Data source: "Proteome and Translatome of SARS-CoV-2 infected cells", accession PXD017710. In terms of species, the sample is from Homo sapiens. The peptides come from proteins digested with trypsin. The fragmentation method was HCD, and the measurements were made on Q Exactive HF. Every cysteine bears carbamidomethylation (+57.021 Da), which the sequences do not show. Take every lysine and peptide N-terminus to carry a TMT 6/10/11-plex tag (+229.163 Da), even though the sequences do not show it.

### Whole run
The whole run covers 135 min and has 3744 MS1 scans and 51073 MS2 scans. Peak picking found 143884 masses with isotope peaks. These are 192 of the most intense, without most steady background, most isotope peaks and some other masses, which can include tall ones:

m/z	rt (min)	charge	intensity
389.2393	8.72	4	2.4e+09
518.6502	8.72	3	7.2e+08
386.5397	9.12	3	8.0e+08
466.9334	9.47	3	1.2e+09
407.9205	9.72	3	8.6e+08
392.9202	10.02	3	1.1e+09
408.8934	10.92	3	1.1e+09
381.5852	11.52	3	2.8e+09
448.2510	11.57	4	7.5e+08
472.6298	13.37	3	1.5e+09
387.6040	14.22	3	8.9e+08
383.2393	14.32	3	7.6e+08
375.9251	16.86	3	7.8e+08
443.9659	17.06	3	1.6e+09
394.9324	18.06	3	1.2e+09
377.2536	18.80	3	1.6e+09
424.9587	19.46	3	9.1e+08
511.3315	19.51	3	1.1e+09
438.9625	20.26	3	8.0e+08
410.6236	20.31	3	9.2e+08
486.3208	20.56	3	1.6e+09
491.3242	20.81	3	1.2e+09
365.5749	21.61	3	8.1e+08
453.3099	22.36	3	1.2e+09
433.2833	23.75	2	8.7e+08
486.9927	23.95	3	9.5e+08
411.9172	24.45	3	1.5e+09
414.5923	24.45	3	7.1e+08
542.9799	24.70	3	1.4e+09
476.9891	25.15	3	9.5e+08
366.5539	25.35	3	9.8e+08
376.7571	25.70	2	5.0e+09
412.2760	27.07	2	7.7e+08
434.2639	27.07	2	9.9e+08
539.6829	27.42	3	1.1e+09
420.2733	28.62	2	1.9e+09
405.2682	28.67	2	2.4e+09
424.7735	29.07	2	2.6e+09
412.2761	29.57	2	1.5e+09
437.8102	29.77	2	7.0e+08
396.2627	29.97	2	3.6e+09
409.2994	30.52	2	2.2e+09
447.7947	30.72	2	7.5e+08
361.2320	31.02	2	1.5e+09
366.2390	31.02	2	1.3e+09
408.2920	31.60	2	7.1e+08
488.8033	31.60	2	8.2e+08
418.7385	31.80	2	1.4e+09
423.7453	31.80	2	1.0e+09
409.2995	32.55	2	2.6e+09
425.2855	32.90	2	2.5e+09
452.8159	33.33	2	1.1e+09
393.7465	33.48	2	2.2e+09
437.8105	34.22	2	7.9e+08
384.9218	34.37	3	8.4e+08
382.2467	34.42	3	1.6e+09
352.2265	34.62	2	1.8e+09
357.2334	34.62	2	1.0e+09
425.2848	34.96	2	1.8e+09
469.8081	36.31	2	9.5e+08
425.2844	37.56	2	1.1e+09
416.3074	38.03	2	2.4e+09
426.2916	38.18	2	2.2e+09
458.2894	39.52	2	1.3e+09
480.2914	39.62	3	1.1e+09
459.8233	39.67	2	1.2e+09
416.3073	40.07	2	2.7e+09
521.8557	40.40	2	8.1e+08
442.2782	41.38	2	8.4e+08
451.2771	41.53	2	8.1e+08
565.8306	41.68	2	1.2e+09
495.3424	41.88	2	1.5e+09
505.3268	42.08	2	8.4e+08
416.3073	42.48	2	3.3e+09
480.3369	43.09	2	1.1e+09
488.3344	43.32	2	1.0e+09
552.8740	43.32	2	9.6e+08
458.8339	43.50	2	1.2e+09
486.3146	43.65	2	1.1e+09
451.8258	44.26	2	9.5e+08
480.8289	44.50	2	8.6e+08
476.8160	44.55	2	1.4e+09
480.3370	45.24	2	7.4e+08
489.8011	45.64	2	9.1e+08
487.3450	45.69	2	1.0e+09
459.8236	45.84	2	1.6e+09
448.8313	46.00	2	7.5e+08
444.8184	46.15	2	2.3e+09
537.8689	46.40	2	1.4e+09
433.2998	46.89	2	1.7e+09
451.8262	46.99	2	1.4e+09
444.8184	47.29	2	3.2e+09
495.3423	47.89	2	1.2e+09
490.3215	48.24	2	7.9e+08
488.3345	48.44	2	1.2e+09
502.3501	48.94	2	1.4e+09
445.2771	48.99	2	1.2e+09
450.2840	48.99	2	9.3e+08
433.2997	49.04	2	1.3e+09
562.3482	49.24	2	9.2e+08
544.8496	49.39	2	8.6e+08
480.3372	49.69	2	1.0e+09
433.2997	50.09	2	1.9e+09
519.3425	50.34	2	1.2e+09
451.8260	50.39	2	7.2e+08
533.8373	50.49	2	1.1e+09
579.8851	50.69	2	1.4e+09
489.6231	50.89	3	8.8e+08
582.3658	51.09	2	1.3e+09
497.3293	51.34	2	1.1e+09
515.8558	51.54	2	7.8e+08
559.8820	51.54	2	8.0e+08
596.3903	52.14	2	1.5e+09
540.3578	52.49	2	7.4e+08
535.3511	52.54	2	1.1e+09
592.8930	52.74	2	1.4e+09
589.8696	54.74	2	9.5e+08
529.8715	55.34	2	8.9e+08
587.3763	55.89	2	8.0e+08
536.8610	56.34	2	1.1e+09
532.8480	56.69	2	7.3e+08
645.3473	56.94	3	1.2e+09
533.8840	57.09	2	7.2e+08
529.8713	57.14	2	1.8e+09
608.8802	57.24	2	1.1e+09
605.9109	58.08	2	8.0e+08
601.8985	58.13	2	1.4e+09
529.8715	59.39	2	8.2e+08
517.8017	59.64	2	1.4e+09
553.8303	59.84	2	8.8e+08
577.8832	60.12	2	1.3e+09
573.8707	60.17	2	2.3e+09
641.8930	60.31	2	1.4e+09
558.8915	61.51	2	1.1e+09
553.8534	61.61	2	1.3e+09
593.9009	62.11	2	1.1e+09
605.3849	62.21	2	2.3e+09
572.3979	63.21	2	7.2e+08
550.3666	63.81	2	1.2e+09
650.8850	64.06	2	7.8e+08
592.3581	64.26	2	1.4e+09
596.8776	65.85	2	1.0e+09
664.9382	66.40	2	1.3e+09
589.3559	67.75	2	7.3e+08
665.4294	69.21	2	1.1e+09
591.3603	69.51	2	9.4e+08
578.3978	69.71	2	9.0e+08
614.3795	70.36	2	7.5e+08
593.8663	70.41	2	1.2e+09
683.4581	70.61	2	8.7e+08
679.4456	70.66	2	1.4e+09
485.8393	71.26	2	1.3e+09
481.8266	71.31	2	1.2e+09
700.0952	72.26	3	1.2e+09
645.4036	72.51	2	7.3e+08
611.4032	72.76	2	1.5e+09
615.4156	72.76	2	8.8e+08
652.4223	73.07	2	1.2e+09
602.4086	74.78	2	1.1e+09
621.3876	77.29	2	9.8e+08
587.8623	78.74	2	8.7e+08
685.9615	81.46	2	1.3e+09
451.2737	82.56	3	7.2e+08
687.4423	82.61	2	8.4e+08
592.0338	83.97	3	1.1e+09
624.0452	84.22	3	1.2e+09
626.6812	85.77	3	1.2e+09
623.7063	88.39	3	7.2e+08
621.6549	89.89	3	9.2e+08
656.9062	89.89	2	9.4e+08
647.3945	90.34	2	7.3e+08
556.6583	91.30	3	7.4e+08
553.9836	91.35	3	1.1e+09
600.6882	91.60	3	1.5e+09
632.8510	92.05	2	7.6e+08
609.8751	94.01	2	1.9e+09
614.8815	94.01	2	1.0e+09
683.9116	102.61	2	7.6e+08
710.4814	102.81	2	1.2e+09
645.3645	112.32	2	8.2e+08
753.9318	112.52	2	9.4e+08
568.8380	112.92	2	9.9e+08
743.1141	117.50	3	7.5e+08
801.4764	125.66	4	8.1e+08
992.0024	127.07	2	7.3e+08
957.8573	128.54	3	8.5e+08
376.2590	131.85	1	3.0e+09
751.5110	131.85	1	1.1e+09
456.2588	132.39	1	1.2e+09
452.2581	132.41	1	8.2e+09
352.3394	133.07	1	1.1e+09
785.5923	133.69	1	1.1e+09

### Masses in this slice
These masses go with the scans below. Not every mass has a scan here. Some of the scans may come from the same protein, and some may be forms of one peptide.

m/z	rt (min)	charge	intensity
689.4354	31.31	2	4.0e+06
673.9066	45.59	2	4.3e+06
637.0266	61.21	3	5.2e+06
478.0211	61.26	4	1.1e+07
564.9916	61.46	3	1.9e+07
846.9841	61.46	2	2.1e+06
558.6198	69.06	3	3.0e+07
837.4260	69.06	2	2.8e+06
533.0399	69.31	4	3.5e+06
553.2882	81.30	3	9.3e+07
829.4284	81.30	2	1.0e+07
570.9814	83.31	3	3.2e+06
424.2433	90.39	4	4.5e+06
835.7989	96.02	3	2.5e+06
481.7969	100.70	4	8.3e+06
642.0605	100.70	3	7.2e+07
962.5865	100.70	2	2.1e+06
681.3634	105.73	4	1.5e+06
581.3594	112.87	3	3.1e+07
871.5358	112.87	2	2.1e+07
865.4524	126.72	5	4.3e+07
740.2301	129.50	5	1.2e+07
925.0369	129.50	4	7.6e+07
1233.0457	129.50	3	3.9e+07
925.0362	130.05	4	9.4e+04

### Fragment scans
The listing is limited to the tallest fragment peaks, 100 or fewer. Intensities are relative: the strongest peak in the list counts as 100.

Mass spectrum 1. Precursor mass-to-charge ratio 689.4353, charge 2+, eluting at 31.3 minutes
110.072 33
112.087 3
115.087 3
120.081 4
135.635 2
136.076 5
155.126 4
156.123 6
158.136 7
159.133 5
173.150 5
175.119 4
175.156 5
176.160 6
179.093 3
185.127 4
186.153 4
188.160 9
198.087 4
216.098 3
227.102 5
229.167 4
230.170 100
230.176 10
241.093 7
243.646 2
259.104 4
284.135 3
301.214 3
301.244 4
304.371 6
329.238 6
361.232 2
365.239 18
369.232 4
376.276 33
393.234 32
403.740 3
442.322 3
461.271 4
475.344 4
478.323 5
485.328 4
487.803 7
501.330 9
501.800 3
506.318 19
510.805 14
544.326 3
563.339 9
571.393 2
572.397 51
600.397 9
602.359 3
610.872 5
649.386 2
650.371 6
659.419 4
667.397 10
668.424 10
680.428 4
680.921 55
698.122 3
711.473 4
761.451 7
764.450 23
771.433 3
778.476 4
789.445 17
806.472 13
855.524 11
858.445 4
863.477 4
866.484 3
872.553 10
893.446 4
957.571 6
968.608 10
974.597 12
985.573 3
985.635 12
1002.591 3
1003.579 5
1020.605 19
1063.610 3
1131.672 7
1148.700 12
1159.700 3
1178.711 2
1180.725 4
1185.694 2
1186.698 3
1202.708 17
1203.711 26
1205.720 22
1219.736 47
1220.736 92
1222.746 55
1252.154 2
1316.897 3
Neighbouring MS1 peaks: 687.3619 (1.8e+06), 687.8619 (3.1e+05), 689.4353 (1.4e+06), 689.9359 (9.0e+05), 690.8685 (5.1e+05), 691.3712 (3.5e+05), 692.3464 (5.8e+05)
Peak labels:
R-NH3 immonium: 112.087
Y immonium: 136.076
cleaved tag: 230.170
a1: 365.239
y1: 376.276
b1: 393.234
b5 2+: 403.740
y2: 475.344
a2: 478.323
b7 2+: 501.800
b2: 506.318
b3: 563.339
y3: 572.397
b4: 650.371
precursor-H2O 2+: 680.428
precursor-NH3 2+: 680.921
y4-NH3: 711.473
a5: 778.476
b5-NH3: 789.445
b5: 806.472
y6-NH3: 855.524
y6: 872.553
y7-NH3: 968.608
a7: 974.597
b7-NH3: 985.573
y7: 985.635
b7: 1002.591
Peptide call: YLGSRPVK
Reliability: almost certain
Protein: Splicing factor 3B subunit 3 (SF3B3, Q15393)

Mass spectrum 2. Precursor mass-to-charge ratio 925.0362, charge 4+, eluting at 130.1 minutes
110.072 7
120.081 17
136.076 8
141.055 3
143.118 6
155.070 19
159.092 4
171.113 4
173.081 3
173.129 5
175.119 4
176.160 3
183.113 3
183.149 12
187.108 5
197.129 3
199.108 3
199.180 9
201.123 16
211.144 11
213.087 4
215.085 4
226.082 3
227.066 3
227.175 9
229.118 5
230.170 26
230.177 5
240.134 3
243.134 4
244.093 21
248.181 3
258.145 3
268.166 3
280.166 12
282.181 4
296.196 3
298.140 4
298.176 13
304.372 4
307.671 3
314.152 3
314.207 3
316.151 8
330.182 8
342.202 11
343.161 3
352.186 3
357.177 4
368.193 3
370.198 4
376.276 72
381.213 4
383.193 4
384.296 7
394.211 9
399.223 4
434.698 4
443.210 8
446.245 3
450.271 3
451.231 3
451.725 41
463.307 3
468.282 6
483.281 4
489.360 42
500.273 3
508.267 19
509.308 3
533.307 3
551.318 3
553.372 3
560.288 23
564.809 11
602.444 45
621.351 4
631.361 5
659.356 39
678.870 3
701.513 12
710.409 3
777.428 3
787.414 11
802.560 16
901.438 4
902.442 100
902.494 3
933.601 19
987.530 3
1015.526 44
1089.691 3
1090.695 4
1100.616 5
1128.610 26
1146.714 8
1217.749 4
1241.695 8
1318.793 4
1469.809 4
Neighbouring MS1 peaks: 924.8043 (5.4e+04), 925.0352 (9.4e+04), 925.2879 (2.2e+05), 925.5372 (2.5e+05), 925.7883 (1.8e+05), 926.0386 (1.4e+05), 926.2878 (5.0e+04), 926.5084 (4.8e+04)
Peak labels:
int. LG-CO: 143.118
int. LG: 171.113
int. VT-CO: 173.129
int. VT-H2O: 183.113
int. PL-CO: 183.149
int. TP: 199.108
int. LL-CO: 199.180
int. VT: 201.123
int. PL: 211.144
int. EN-H2O: 226.082
int. LL: 227.175
int. DL: 229.118
cleaved tag: 230.170
int. SLG-H2O: 240.134
int. IE: 243.134
int. EN: 244.093
int. SLG: 258.145
int. VTP-H2O: 280.166
int. LSL-H2O: 296.196
int. DVT-H2O: 298.140
int. VTP: 298.176
int. LSL: 314.207
int. DVT: 316.151
int. DLL: 342.202
int. ENV: 343.161
int. QDL: 357.177
y1: 376.276
int. TPLS: 399.223
b2: 446.245
int. PLSLG: 468.282
y2: 489.360
b3: 560.288
y3: 602.444
a4: 631.361
b4: 659.356
y4: 701.513
b5: 787.414
y5: 802.560
b6: 902.442
y6: 933.601
a7: 987.530
b7: 1015.526
y8: 1089.691
y8 M+1: 1090.695
a8: 1100.616
b8: 1128.610
y9: 1146.714
y10: 1217.749
b9: 1241.695
y11: 1318.793
b11: 1469.809
Peptide call: SENVQDLLLLDVTPLSLGIETAGGVMTVLIK
Reliability: almost certain
Protein: Heat shock cognate 71 kDa protein (HSPA8, P11142)

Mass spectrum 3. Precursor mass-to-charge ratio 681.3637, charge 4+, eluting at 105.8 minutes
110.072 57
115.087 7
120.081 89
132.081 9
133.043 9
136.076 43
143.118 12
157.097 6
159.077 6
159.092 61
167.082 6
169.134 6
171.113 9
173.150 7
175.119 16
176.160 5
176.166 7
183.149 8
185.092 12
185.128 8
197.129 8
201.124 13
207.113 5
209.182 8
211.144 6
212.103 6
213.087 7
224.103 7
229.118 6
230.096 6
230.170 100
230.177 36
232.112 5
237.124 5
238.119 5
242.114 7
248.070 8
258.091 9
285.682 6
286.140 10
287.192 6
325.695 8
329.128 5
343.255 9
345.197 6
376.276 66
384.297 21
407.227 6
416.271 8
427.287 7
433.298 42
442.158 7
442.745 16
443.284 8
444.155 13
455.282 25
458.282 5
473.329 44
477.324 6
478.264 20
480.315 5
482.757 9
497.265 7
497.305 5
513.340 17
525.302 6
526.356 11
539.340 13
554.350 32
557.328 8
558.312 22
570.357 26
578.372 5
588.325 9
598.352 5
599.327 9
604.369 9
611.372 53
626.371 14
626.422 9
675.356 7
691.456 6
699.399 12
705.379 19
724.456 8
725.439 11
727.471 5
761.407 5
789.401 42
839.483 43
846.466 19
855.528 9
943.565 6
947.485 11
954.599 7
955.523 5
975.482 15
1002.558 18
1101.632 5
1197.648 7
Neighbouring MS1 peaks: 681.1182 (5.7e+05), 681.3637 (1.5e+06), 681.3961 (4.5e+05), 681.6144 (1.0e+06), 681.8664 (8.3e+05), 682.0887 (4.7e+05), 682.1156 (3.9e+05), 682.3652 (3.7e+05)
Peak labels:
H immonium: 110.072
F immonium: 120.081
C(cam) immonium: 133.043
Y immonium: 136.076
cleaved tag: 230.170
y3 2+: 285.682
int. GID: 286.140
b1: 287.192
y1: 376.276
y2-NH3: 416.271
a3: 427.287
y2: 433.298
b3: 455.282
a4: 526.356
b4: 554.350
y3: 570.357
b5: 611.372
y4: 699.399
b6: 724.456
b7: 839.483
y5: 846.466
y7: 1002.558
y8: 1101.632
Peptide call: GPAVGIDLGTTYSCVGVFQ[Deamidated]HGK
Reliability: almost certain
Protein: Heat shock cognate 71 kDa protein (HSPA8, P11142)

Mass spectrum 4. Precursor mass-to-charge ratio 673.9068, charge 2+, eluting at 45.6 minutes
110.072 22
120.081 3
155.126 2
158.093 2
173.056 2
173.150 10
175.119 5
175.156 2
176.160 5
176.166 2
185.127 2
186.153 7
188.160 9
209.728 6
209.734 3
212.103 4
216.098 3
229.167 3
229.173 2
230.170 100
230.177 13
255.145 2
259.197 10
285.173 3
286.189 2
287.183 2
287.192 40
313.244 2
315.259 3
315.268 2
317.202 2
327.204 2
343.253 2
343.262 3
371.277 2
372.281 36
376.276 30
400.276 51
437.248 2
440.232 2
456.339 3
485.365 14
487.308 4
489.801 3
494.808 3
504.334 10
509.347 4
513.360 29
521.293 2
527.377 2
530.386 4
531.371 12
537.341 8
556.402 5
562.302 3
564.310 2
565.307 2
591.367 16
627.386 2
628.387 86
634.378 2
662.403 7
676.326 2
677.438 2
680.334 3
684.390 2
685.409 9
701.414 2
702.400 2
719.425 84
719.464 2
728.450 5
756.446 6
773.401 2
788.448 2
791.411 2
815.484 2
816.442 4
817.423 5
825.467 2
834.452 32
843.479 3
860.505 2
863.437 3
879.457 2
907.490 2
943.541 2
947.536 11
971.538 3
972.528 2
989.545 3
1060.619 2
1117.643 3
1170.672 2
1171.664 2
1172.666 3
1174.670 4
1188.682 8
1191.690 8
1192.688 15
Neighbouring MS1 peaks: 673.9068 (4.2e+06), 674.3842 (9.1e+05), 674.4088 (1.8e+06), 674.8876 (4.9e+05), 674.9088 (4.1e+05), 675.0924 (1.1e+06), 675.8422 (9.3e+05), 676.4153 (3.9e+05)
Peak labels:
int. N[Deamidated]G: 173.056
int. SQ: 216.098
cleaved tag: 230.170
a1: 259.197
b1: 287.192
a2: 372.281
y1: 376.276
b2: 400.276
a3: 485.365
y2-NH3: 487.308
y2: 504.334
b3: 513.360
y3: 591.367
b4: 628.387
y4: 662.403
b5: 685.409
y5-H2O: 701.414
y5-NH3: 702.400
y5: 719.425
a6: 728.450
b6: 756.446
a7: 815.484
y6-H2O: 816.442
y6-NH3: 817.423
b7-H2O: 825.467
y6: 834.452
b7: 843.479
a8: 943.541
y7: 947.536
b8: 971.538
y8: 1060.619
Peptide call: GLLN[Deamidated]GASQK
Reliability: almost certain
Protein: Splicing factor 3B subunit 3 (SF3B3, Q15393)

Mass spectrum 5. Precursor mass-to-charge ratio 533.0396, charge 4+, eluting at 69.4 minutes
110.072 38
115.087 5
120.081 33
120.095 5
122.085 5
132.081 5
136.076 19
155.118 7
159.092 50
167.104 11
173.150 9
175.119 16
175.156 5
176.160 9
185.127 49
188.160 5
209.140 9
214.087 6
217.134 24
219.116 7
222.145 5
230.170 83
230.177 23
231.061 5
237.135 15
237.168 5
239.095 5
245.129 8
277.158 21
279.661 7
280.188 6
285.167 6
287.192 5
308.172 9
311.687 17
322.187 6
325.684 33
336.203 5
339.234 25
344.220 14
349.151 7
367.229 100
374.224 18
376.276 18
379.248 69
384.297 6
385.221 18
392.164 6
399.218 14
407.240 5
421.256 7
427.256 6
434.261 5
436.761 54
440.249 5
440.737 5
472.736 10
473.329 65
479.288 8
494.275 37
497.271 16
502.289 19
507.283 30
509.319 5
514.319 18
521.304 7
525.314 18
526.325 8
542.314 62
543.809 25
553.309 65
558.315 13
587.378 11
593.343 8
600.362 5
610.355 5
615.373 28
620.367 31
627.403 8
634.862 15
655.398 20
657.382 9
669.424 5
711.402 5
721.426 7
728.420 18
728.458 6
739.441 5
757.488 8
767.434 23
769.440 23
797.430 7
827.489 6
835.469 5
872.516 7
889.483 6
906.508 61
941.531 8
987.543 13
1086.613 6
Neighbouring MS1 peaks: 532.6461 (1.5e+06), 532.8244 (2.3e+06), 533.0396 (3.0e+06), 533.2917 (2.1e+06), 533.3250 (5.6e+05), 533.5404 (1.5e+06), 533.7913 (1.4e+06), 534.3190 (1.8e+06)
Peak labels:
H immonium: 110.072
F immonium: 120.081
W immonium: 159.092
int. PF-CO: 217.134
cleaved tag: 230.170
int. N[Deamidated]D: 231.061
y2 2+: 237.168
int. PF: 245.129
b2 2+: 277.158
int. AGR: 285.167
b3 2+: 325.684
a1: 339.234
b1: 367.229
y1: 376.276
y5 2+: 379.248
int. PFM[Oxidation]: 392.164
b4 2+: 399.218
y6 2+: 436.761
b5 2+: 472.736
y2: 473.329
y7 2+: 494.275
a2: 525.314
y8 2+: 543.809
b2: 553.309
y9 2+: 593.343
y4-NH3: 669.424
y5: 757.488
a4: 769.440
b4: 797.430
y6: 872.516
y7: 987.543
y8: 1086.613
Peptide call: HWPFM[Oxidation]VVN[Deamidated]DAGRPK
Reliability: almost certain
Protein: Heat shock cognate 71 kDa protein (HSPA8, P11142)

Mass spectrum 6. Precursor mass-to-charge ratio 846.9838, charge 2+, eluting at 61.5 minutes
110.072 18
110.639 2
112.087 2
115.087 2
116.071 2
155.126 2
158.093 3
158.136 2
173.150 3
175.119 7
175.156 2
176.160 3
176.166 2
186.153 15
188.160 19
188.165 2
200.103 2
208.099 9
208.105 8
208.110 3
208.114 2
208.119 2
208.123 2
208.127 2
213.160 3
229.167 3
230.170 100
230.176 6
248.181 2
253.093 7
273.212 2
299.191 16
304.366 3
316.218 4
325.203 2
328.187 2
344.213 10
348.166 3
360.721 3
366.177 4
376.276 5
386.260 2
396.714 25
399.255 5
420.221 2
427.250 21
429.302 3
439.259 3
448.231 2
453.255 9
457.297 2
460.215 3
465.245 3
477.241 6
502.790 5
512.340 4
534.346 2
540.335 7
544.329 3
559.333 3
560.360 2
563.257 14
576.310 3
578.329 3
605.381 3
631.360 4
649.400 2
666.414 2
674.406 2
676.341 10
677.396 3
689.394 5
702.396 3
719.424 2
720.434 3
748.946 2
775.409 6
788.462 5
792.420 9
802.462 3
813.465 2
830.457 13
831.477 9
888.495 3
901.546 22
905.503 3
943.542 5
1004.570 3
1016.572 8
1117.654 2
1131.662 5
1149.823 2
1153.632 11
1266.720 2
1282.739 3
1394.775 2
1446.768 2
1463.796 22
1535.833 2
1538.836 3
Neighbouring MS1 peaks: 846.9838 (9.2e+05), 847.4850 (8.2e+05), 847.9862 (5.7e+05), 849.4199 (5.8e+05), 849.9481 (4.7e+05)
Peak labels:
H immonium: 110.072
R-NH3 immonium: 112.087
y1-NH3: 158.093
y1: 175.119
cleaved tag: 230.170
b1: 299.191
int. DIV: 328.187
int. IHD: 366.177
a2: 399.255
y4: 420.221
b2: 427.250
y5-NH3: 460.215
int. HDIV: 465.245
y5: 477.241
b7 2+: 502.790
a3: 512.340
b3: 540.335
b8 2+: 559.333
y6: 576.310
a4: 649.400
b4: 677.396
y7: 689.394
y8: 788.462
b5: 792.420
y9: 901.546
b6: 905.503
b7: 1004.570
y10: 1016.572
b8: 1117.654
y11: 1153.632
y12: 1266.720
y13: 1394.775
Peptide call: S[Dehydrated]QIHDIVLVGGSTR
Reliability: highly likely
Protein: Heat shock cognate 71 kDa protein (HSPA8, P11142)

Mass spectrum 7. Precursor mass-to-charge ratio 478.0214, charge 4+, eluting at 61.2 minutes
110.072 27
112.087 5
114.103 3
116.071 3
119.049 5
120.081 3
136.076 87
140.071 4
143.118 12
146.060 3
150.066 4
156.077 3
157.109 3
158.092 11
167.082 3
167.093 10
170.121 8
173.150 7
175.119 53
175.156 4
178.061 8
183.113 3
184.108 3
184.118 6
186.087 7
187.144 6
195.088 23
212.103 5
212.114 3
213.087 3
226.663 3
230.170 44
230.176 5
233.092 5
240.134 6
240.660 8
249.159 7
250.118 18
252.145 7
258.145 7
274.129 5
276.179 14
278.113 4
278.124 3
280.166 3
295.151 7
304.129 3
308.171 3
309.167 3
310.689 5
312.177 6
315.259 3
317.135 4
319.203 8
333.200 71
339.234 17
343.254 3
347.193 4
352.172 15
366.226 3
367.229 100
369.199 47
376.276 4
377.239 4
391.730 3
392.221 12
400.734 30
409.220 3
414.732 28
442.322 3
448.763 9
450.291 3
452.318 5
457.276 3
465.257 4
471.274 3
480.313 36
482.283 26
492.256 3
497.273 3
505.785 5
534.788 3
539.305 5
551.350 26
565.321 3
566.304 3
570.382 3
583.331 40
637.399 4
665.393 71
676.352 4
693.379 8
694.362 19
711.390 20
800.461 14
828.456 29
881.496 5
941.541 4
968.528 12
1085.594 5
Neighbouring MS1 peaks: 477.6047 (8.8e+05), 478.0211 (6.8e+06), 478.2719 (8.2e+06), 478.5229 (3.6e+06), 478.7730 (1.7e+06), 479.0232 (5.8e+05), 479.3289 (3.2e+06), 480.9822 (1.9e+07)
Peak labels:
H immonium: 110.072
R-NH3 immonium: 112.087
Y immonium: 136.076
y1-H2O: 157.109
y1-NH3: 158.092
int. GH-CO: 167.093
y1: 175.119
b1 2+: 184.118
int. AN: 186.087
int. GH: 195.088
cleaved tag: 230.170
int. ISG-H2O: 240.134
b2 2+: 240.660
int. NY-CO: 250.118
int. ISG: 258.145
b3 2+: 276.179
int. NY: 278.113
y2-NH3: 295.151
int. IGH: 308.171
y2: 312.177
b4 2+: 333.200
a1: 339.234
y6-H2O 2+: 347.193
y3-NH3: 352.172
b1: 367.229
y3: 369.199
int. TIGH: 409.220
b5 2+: 414.732
a2: 452.318
y4-NH3: 465.257
b6 2+: 471.274
b2: 480.313
y4: 482.283
b7-H2O 2+: 505.785
b8-NH3 2+: 534.788
b3: 551.350
y5-H2O: 565.321
y5-NH3: 566.304
y5: 583.331
a4: 637.399
b4: 665.393
y6-H2O: 693.379
y6-NH3: 694.362
y6: 711.390
a5: 800.461
b5: 828.456
y8: 881.496
b6: 941.541
y9: 968.528
b8: 1085.594
Peptide call: HIANYISGIQTIGHR
Reliability: almost certain
Protein: Splicing factor 3B subunit 3 (SF3B3, Q15393)

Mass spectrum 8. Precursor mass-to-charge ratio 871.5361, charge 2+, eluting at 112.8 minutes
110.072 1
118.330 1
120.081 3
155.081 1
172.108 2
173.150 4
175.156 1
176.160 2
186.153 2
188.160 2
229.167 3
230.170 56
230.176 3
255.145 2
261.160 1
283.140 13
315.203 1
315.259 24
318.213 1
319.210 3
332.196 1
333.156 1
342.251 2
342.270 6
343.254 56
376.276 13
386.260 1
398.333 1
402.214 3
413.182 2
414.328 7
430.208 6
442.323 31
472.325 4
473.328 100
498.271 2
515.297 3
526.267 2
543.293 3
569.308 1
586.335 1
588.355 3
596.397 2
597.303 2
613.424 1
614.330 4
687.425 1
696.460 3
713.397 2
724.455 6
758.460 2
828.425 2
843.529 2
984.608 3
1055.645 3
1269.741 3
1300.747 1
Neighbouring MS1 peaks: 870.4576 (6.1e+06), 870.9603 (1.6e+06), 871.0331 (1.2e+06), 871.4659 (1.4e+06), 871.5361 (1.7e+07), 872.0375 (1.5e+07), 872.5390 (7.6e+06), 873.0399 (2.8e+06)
Peak labels:
F immonium: 120.081
int. PG: 155.081
cleaved tag: 230.170
int. FL: 261.160
int. PGQ: 283.140
a1: 315.259
int. FLA: 332.196
int. GQF: 333.156
b1: 343.254
y1: 376.276
a2: 414.328
int. PGQF: 430.208
b2: 442.323
y2: 473.328
int. PGQFL: 543.293
y3: 588.355
b4: 596.397
int. PGQFLA: 614.330
y4: 687.425
a5: 696.460
b5: 724.455
y5: 758.460
b7: 984.608
b8: 1055.645
b10: 1269.741
y10: 1300.747
Peptide call: IVPGQFLAVDPK
Reliability: almost certain
Protein: Splicing factor 3B subunit 3 (SF3B3, Q15393)

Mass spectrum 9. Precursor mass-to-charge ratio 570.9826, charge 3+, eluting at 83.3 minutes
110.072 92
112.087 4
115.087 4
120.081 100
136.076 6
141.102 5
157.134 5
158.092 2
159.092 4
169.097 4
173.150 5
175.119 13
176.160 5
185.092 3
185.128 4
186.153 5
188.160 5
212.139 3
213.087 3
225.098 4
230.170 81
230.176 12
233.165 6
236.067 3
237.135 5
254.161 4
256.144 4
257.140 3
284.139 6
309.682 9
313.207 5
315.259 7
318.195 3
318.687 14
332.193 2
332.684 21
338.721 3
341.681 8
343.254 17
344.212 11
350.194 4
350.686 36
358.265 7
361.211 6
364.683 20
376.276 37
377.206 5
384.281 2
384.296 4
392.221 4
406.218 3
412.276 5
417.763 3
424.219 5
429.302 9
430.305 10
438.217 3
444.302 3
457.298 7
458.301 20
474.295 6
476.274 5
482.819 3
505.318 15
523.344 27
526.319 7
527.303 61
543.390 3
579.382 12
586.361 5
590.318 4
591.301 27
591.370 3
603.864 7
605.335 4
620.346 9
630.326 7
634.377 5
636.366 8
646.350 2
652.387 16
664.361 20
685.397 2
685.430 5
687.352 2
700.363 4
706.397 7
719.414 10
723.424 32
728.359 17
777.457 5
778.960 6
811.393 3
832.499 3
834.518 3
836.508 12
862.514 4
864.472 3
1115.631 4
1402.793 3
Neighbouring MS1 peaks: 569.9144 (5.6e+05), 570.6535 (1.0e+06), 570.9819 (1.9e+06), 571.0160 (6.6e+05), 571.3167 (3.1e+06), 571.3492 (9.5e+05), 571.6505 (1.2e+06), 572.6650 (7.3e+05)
Peak labels:
H immonium: 110.072
F immonium: 120.081
cleaved tag: 230.170
y1-H2O: 358.265
b4 2+: 364.683
y1: 376.276
b1: 377.206
b2-CH4SO: 412.276
b5 2+: 438.217
b2: 476.274
y2: 523.344
b3-CH4SO: 527.303
b3: 591.301
y3-H2O: 634.377
y3: 652.387
b4-CH4SO: 664.361
a4: 700.363
y4-NH3: 706.397
y4: 723.424
b4: 728.359
y5: 836.508
Peptide call: M[Oxidation]VN[Deamidated]HFIAEFK
Reliability: almost certain
Protein: Heat shock cognate 71 kDa protein (HSPA8, P11142)

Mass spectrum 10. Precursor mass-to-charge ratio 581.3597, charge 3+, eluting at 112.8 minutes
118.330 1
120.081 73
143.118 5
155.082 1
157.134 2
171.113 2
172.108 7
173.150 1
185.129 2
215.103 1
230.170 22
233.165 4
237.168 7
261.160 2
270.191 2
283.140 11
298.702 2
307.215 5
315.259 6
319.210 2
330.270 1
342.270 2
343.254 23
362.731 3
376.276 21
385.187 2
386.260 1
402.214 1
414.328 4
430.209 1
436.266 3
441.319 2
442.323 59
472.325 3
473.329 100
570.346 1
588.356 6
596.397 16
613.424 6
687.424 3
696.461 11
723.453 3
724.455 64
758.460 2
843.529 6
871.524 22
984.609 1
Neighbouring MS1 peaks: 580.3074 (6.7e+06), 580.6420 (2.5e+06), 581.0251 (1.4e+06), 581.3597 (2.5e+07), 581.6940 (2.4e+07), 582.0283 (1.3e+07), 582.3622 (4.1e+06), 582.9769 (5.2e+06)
Same neutral mass as scan 8, in a different charge state and at about the same time. The peaks in common include that scan's b4, b5, b7, y1, y2, y3, y4 and y5.
Peak labels:
F immonium: 120.081
int. AV-CO: 143.118
int. PG: 155.082
int. LA-CO: 157.134
int. AV: 171.113
int. LA: 185.129
int. VD: 215.103
cleaved tag: 230.170
int. FL-CO: 233.165
y2 2+: 237.168
int. FL: 261.160
int. PGQ: 283.140
a1: 315.259
b1: 343.254
y1: 376.276
a2: 414.328
int. PGQF: 430.209
b2: 442.323
y2: 473.329
y3-H2O: 570.346
y3: 588.356
b4: 596.397
y4: 687.424
a5: 696.461
b5: 724.455
y5: 758.460
a6: 843.529
b6: 871.524
b7: 984.609
Peptide call: IVPGQFLAVDPK
Reliability: almost certain
Protein: Splicing factor 3B subunit 3 (SF3B3, Q15393)

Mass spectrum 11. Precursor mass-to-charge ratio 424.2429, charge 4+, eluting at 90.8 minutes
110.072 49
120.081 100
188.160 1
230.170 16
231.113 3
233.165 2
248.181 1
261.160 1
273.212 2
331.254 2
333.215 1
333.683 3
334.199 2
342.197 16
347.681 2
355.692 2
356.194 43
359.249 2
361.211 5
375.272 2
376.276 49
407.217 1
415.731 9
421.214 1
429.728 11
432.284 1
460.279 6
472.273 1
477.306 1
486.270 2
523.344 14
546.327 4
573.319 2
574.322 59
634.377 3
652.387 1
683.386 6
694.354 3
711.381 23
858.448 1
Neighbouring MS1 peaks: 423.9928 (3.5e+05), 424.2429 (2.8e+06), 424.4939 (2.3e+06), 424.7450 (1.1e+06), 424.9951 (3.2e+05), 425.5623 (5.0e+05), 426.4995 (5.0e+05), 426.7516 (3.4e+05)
Against scan 9, this peptide measures about 16.98 Da lighter. Recurring here: that scan's y1, y2 and y3. Moved by the same mass, divided by the ion's charge: that scan's b3 to 574.322, b4 to 711.381, b4 2+ to 356.194, b5 2+ to 429.728.
Peak labels:
H immonium: 110.072
F immonium: 120.081
cleaved tag: 230.170
int. FI-CO: 233.165
int. FI: 261.160
a1: 333.215
b4-NH3 2+: 347.681
b4 2+: 356.194
y1-NH3: 359.249
b1: 361.211
y1: 376.276
b5-NH3 2+: 421.214
b5 2+: 429.728
a2: 432.284
b2: 460.279
b6 2+: 486.270
y2: 523.344
a3: 546.327
b3: 574.322
y3-H2O: 634.377
y3: 652.387
a4: 683.386
b4-NH3: 694.354
b4: 711.381
b5: 858.448
Peptide call: MVNHFIAEFK
Reliability: almost certain
Protein: Heat shock cognate 71 kDa protein (HSPA8, P11142)

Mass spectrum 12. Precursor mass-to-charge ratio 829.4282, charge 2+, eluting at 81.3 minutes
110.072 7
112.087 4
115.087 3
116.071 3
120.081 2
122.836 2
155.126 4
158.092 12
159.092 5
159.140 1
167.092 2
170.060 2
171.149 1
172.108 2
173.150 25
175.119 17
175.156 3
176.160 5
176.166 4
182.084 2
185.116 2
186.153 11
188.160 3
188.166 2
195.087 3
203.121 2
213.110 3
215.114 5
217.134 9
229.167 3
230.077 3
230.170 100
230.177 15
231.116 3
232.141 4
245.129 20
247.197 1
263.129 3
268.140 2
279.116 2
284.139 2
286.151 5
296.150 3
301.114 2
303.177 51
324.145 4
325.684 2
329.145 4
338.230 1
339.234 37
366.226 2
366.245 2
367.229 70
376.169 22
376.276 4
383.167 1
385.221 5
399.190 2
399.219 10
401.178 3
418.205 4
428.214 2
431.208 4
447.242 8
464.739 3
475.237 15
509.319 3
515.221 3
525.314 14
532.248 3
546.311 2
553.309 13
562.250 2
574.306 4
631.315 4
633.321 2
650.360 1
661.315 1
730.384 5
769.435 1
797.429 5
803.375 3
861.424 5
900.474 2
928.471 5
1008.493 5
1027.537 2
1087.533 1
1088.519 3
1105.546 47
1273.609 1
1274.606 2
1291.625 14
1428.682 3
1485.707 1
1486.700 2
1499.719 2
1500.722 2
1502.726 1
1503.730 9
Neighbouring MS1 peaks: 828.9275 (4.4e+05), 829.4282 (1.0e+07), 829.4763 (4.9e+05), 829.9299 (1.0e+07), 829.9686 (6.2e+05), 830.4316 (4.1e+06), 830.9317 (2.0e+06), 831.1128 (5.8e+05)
Relative to scan 5, this peptide measures about 471.29 Da lighter. Shared peaks include that scan's b1, b2 and b4.
Peak labels:
H immonium: 110.072
R-NH3 immonium: 112.087
F immonium: 120.081
y1-NH3: 158.092
W immonium: 159.092
y1: 175.119
int. MV-CO: 203.121
y2-NH3: 215.114
int. PF-CO: 217.134
int. ND: 230.077
cleaved tag: 230.170
int. MV: 231.116
y2: 232.141
int. PF: 245.129
int. FM: 279.116
int. WP: 284.139
y3-NH3: 286.151
int. NDA: 301.114
y3: 303.177
int. VND: 329.145
a1: 339.234
b1: 367.229
int. PFM: 376.169
y4-NH3: 401.178
y4: 418.205
int. VVND: 428.214
int. WPF: 431.208
int. PFMV: 475.237
y5-NH3: 515.221
a2: 525.314
y5: 532.248
b2: 553.309
int. WPFM: 562.250
int. PFMVV: 574.306
y6: 631.315
b3: 650.360
y7: 730.384
a4: 769.435
b4: 797.429
y8: 861.424
a5: 900.474
b5: 928.471
y9: 1008.493
b6: 1027.537
y10-H2O: 1087.533
y10-NH3: 1088.519
y10: 1105.546
y11-H2O: 1273.609
y11-NH3: 1274.606
y11: 1291.625
Peptide call: HWPFMVVNDAGR
Reliability: almost certain
Protein: Heat shock cognate 71 kDa protein (HSPA8, P11142)

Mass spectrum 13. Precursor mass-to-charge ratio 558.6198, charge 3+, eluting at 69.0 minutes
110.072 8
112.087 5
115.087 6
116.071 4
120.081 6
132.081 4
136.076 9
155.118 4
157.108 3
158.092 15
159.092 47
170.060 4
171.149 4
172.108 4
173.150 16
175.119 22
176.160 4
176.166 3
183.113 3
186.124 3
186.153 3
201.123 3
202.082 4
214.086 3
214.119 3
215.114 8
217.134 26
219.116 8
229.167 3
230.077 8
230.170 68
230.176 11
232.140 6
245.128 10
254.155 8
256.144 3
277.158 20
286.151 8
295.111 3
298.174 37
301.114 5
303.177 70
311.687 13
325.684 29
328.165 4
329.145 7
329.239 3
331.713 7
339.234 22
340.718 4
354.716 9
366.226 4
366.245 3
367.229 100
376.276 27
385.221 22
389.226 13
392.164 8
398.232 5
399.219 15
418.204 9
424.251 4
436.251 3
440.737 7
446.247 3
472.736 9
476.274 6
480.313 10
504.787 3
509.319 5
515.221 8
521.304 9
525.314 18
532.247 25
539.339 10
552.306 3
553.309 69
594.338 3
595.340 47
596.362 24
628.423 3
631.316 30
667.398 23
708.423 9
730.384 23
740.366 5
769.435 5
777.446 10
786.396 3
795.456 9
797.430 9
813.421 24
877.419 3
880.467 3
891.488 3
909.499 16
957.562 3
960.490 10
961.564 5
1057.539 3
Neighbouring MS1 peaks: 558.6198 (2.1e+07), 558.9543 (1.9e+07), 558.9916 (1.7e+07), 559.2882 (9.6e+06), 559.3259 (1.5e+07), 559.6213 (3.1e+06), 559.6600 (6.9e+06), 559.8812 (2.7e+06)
Compared with scan 12, this peptide measures about 16.00 Da heavier. Shared peaks include scan 12's b4, y1, y2, y3, y4, y5, y6 and y7. Moved by the same mass: that scan's y8 to 877.419.
Peak labels:
H immonium: 110.072
R-NH3 immonium: 112.087
F immonium: 120.081
y1-H2O: 157.108
y1-NH3: 158.092
W immonium: 159.092
y1: 175.119
int. VN-CO: 186.124
int. ND-CO: 202.082
int. VN: 214.119
y2-NH3: 215.114
int. PF-CO: 217.134
int. ND: 230.077
cleaved tag: 230.170
y2: 232.140
int. PF: 245.128
b2 2+: 277.158
y3-NH3: 286.151
int. FM[Oxidation]: 295.111
int. NDA: 301.114
y3: 303.177
b3 2+: 325.684
int. VND: 329.145
a1: 339.234
b1: 367.229
int. PFM[Oxidation]: 392.164
b4 2+: 399.219
y4: 418.204
b5 2+: 472.736
y5-NH3: 515.221
a2: 525.314
y5: 532.247
b2: 553.309
y6: 631.316
y7: 730.384
a4: 769.435
b4: 797.430
y8-CH4SO: 813.421
y8: 877.419
b5-CH4SO: 880.467
y9-CH4SO: 960.490
y10-CH4SO: 1057.539
Peptide call: HWPFM[Oxidation]VVNDAGR
Reliability: almost certain
Protein: Heat shock cognate 71 kDa protein (HSPA8, P11142)

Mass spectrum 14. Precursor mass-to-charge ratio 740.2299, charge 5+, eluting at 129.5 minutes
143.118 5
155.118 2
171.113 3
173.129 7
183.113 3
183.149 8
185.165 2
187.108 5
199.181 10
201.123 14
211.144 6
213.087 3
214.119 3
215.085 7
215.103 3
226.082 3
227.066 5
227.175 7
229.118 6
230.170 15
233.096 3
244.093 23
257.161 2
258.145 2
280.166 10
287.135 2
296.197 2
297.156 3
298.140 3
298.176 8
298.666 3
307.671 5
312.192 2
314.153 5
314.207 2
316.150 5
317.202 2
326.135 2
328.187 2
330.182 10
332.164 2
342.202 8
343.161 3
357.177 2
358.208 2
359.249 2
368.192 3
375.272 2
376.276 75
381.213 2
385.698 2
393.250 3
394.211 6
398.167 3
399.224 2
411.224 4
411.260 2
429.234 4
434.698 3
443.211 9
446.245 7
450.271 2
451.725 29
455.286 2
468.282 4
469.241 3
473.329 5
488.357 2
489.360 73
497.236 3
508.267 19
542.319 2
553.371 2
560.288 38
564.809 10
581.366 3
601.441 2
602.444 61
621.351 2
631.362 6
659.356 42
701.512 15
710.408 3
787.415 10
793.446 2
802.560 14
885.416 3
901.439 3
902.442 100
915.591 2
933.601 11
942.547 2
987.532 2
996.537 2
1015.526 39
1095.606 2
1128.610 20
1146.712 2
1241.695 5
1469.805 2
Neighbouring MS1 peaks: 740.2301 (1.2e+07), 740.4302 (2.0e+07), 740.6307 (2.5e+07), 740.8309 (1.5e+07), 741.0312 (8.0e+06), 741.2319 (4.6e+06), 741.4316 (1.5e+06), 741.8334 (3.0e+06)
The same neutral mass as scan 2, in a different charge state. Recurring here: scan 2's b11, y1, y2, y3, y4, y5, y6 and y9.
Peak labels:
int. LG-CO: 143.118
int. LG: 171.113
int. VT-CO: 173.129
int. VT-H2O: 183.113
int. PL-CO: 183.149
int. DV-CO: 187.108
int. LL-CO: 199.181
int. VT: 201.123
int. PL: 211.144
int. NV: 214.119
int. MT-H2O: 215.085
int. DV: 215.103
int. EN-H2O: 226.082
int. LL: 227.175
int. DL: 229.118
cleaved tag: 230.170
int. MT: 233.096
int. EN: 244.093
int. SLG: 258.145
int. VTP-H2O: 280.166
int. TAGG: 287.135
int. LSL-H2O: 296.197
int. DVT-H2O: 298.140
int. VTP: 298.176
int. TPL: 312.192
int. VMT-H2O: 314.153
int. LSL: 314.207
int. DVT: 316.150
b1: 317.202
int. LDV: 328.187
int. VMT: 332.164
int. DLL: 342.202
int. ENV: 343.161
int. QDL: 357.177
y1-NH3: 359.249
y1: 376.276
int. TPLS: 399.224
int. VTPL: 411.260
int. LDVT: 429.234
b2: 446.245
int. DLLL: 455.286
int. PLSLG: 468.282
y2: 489.360
b3: 560.288
int. PLSLGI: 581.366
y3: 602.444
a4: 631.362
b4: 659.356
y4: 701.512
b5: 787.415
y5: 802.560
b6-NH3: 885.416
b6: 902.442
y6-H2O: 915.591
y6: 933.601
a7: 987.532
b7: 1015.526
b8: 1128.610
y9: 1146.712
b9: 1241.695
b11: 1469.805
Peptide call: SENVQDLLLLDVTPLSLGIETAGGVMTVLIK
Reliability: almost certain
Protein: Heat shock cognate 71 kDa protein (HSPA8, P11142)

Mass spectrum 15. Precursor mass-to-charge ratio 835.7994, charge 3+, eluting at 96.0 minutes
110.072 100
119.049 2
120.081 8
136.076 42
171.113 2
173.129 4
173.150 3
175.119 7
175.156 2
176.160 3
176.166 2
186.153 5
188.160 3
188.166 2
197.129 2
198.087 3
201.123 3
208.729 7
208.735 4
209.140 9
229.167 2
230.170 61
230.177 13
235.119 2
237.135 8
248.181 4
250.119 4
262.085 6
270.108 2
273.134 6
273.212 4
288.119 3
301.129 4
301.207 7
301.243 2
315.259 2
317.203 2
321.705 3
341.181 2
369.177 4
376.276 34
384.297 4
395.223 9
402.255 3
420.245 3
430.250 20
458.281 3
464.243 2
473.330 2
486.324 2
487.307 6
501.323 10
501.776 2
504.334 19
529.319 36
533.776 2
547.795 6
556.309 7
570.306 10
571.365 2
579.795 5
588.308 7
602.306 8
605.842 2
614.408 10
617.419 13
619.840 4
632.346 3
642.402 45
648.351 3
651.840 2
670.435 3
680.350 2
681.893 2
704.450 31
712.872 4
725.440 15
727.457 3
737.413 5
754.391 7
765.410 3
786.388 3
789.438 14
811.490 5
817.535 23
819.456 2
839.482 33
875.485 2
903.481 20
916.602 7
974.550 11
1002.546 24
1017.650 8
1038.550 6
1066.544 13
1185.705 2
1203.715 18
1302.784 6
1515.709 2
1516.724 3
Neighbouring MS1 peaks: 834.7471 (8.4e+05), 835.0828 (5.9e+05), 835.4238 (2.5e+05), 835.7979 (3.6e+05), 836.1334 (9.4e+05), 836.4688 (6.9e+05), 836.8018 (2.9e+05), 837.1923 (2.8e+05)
Peak labels:
H immonium: 110.072
Y immonium: 136.076
int. TV-CO: 173.129
int. TV: 201.123
int. HV-CO: 209.140
cleaved tag: 230.170
int. HV: 237.135
int. M[Oxidation]N: 262.085
int. GET-H2O: 270.108
int. YH-CO: 273.134
a1: 273.212
int. GET: 288.119
int. YH: 301.129
b1: 301.207
y1: 376.276
a2: 402.255
b2: 430.250
y2-H2O: 486.324
y2-NH3: 487.307
a3: 501.323
y2: 504.334
b3: 529.319
b8 2+: 602.306
a4: 614.408
y3: 617.419
b4: 642.402
b9 2+: 651.840
b10 2+: 680.350
y4: 704.450
b5-CH4SO: 725.440
b12-H2O 2+: 786.388
b5: 789.438
y5: 817.535
b6-CH4SO: 839.482
a6: 875.485
b6: 903.481
y6: 916.602
b7-CH4SO: 1002.546
y7: 1017.650
a7: 1038.550
b7: 1066.544
y9-H2O: 1185.705
y9: 1203.715
y10: 1302.784
Peptide call: AEVIM[Oxidation]NYHVGETVLSLQK
Reliability: almost certain
Protein: Splicing factor 3B subunit 3 (SF3B3, Q15393)

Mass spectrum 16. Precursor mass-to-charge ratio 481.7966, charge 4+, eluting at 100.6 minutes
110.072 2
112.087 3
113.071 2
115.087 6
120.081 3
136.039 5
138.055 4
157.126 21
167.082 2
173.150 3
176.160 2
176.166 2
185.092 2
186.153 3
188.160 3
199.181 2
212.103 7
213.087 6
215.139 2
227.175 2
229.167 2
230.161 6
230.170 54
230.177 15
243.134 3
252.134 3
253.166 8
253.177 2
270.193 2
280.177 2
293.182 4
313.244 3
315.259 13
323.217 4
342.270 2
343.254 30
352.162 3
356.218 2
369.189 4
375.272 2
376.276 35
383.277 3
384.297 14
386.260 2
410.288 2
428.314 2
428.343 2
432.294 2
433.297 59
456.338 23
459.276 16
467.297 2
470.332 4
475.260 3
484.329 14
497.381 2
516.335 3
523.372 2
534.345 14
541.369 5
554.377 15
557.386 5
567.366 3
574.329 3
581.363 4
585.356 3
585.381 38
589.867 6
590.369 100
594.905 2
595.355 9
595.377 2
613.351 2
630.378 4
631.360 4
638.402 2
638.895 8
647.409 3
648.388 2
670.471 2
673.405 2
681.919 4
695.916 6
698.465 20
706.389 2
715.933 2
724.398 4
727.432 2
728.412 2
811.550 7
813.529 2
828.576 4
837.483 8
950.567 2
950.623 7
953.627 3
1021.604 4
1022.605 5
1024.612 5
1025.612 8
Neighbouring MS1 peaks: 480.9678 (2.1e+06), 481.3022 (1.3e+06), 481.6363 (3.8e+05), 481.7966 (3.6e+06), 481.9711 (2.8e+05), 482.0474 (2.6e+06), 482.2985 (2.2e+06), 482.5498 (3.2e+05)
Peak labels:
R-NH3 immonium: 112.087
int. PD-CO: 185.092
int. LL-CO: 199.181
int. PN: 212.103
int. PD: 213.087
int. LE-CO: 215.139
int. LL: 227.175
cleaved tag: 230.170
int. LE: 243.134
int. LR: 270.193
a1: 315.259
b1: 343.254
int. LEL: 356.218
int. RPD: 369.189
y1: 376.276
int. LLR: 383.277
a2: 428.343
y2: 433.297
b2: 456.338
b6 2+: 484.329
y3-H2O: 516.335
y3: 534.345
a3: 557.386
b3-H2O: 567.366
b8-H2O 2+: 581.363
b3: 585.381
b8 2+: 590.369
y4-H2O: 630.378
y4-NH3: 631.360
b9 2+: 638.895
y4: 648.388
a4: 670.471
b10 2+: 695.916
b4: 698.465
y5-H2O: 727.432
y5-NH3: 728.412
b5: 811.550
b6-NH3: 950.623
Peptide call: ILELLRPDPNTGK
Reliability: almost certain
Protein: Splicing factor 3B subunit 3 (SF3B3, Q15393)

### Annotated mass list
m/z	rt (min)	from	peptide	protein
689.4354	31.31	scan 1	YLGSRPVK	SF3B3
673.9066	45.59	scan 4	GLLN[Deamidated]GASQK	SF3B3
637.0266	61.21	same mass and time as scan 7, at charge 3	HIANYISGIQTIGHR	SF3B3
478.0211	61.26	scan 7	HIANYISGIQTIGHR	SF3B3
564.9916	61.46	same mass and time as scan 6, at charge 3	S[Dehydrated]QIHDIVLVGGSTR	HSPA8
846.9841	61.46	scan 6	S[Dehydrated]QIHDIVLVGGSTR	HSPA8
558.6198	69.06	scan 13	HWPFM[Oxidation]VVNDAGR	HSPA8
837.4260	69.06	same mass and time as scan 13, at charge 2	HWPFM[Oxidation]VVNDAGR	HSPA8
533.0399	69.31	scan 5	HWPFM[Oxidation]VVN[Deamidated]DAGRPK	HSPA8
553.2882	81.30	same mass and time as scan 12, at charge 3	HWPFMVVNDAGR	HSPA8
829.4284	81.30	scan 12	HWPFMVVNDAGR	HSPA8
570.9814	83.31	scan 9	M[Oxidation]VN[Deamidated]HFIAEFK	HSPA8
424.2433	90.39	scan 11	MVNHFIAEFK	HSPA8
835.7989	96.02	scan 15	AEVIM[Oxidation]NYHVGETVLSLQK	SF3B3
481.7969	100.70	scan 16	ILELLRPDPNTGK	SF3B3
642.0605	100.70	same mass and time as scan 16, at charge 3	ILELLRPDPNTGK	SF3B3
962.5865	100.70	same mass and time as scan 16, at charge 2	ILELLRPDPNTGK	SF3B3
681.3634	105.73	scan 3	GPAVGIDLGTTYSCVGVFQ[Deamidated]HGK	HSPA8
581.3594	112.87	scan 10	IVPGQFLAVDPK	SF3B3
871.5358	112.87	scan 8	IVPGQFLAVDPK	SF3B3
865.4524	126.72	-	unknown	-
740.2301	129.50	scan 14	SENVQDLLLLDVTPLSLGIETAGGVMTVLIK	HSPA8
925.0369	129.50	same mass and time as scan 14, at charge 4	SENVQDLLLLDVTPLSLGIETAGGVMTVLIK	HSPA8
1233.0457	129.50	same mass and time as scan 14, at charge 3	SENVQDLLLLDVTPLSLGIETAGGVMTVLIK	HSPA8
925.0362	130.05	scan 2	SENVQDLLLLDVTPLSLGIETAGGVMTVLIK	HSPA8

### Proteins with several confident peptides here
- Scans 1, 4, 7, 8, 10, 15 and 16: 6 peptides of Splicing factor 3B subunit 3 (SF3B3, Q15393). These scans cover residues 37-49, 115-126, 693-700, 985-999 and 1080-1106 of its 1217 residues.
- Scans 2, 3, 5, 6, 9, 11, 12, 13 and 14: 6 peptides of Heat shock cognate 71 kDa protein (HSPA8, P11142). These scans cover residues 4-25, 89-102, 237-246, 329-342 and 385-415 of its 646 residues.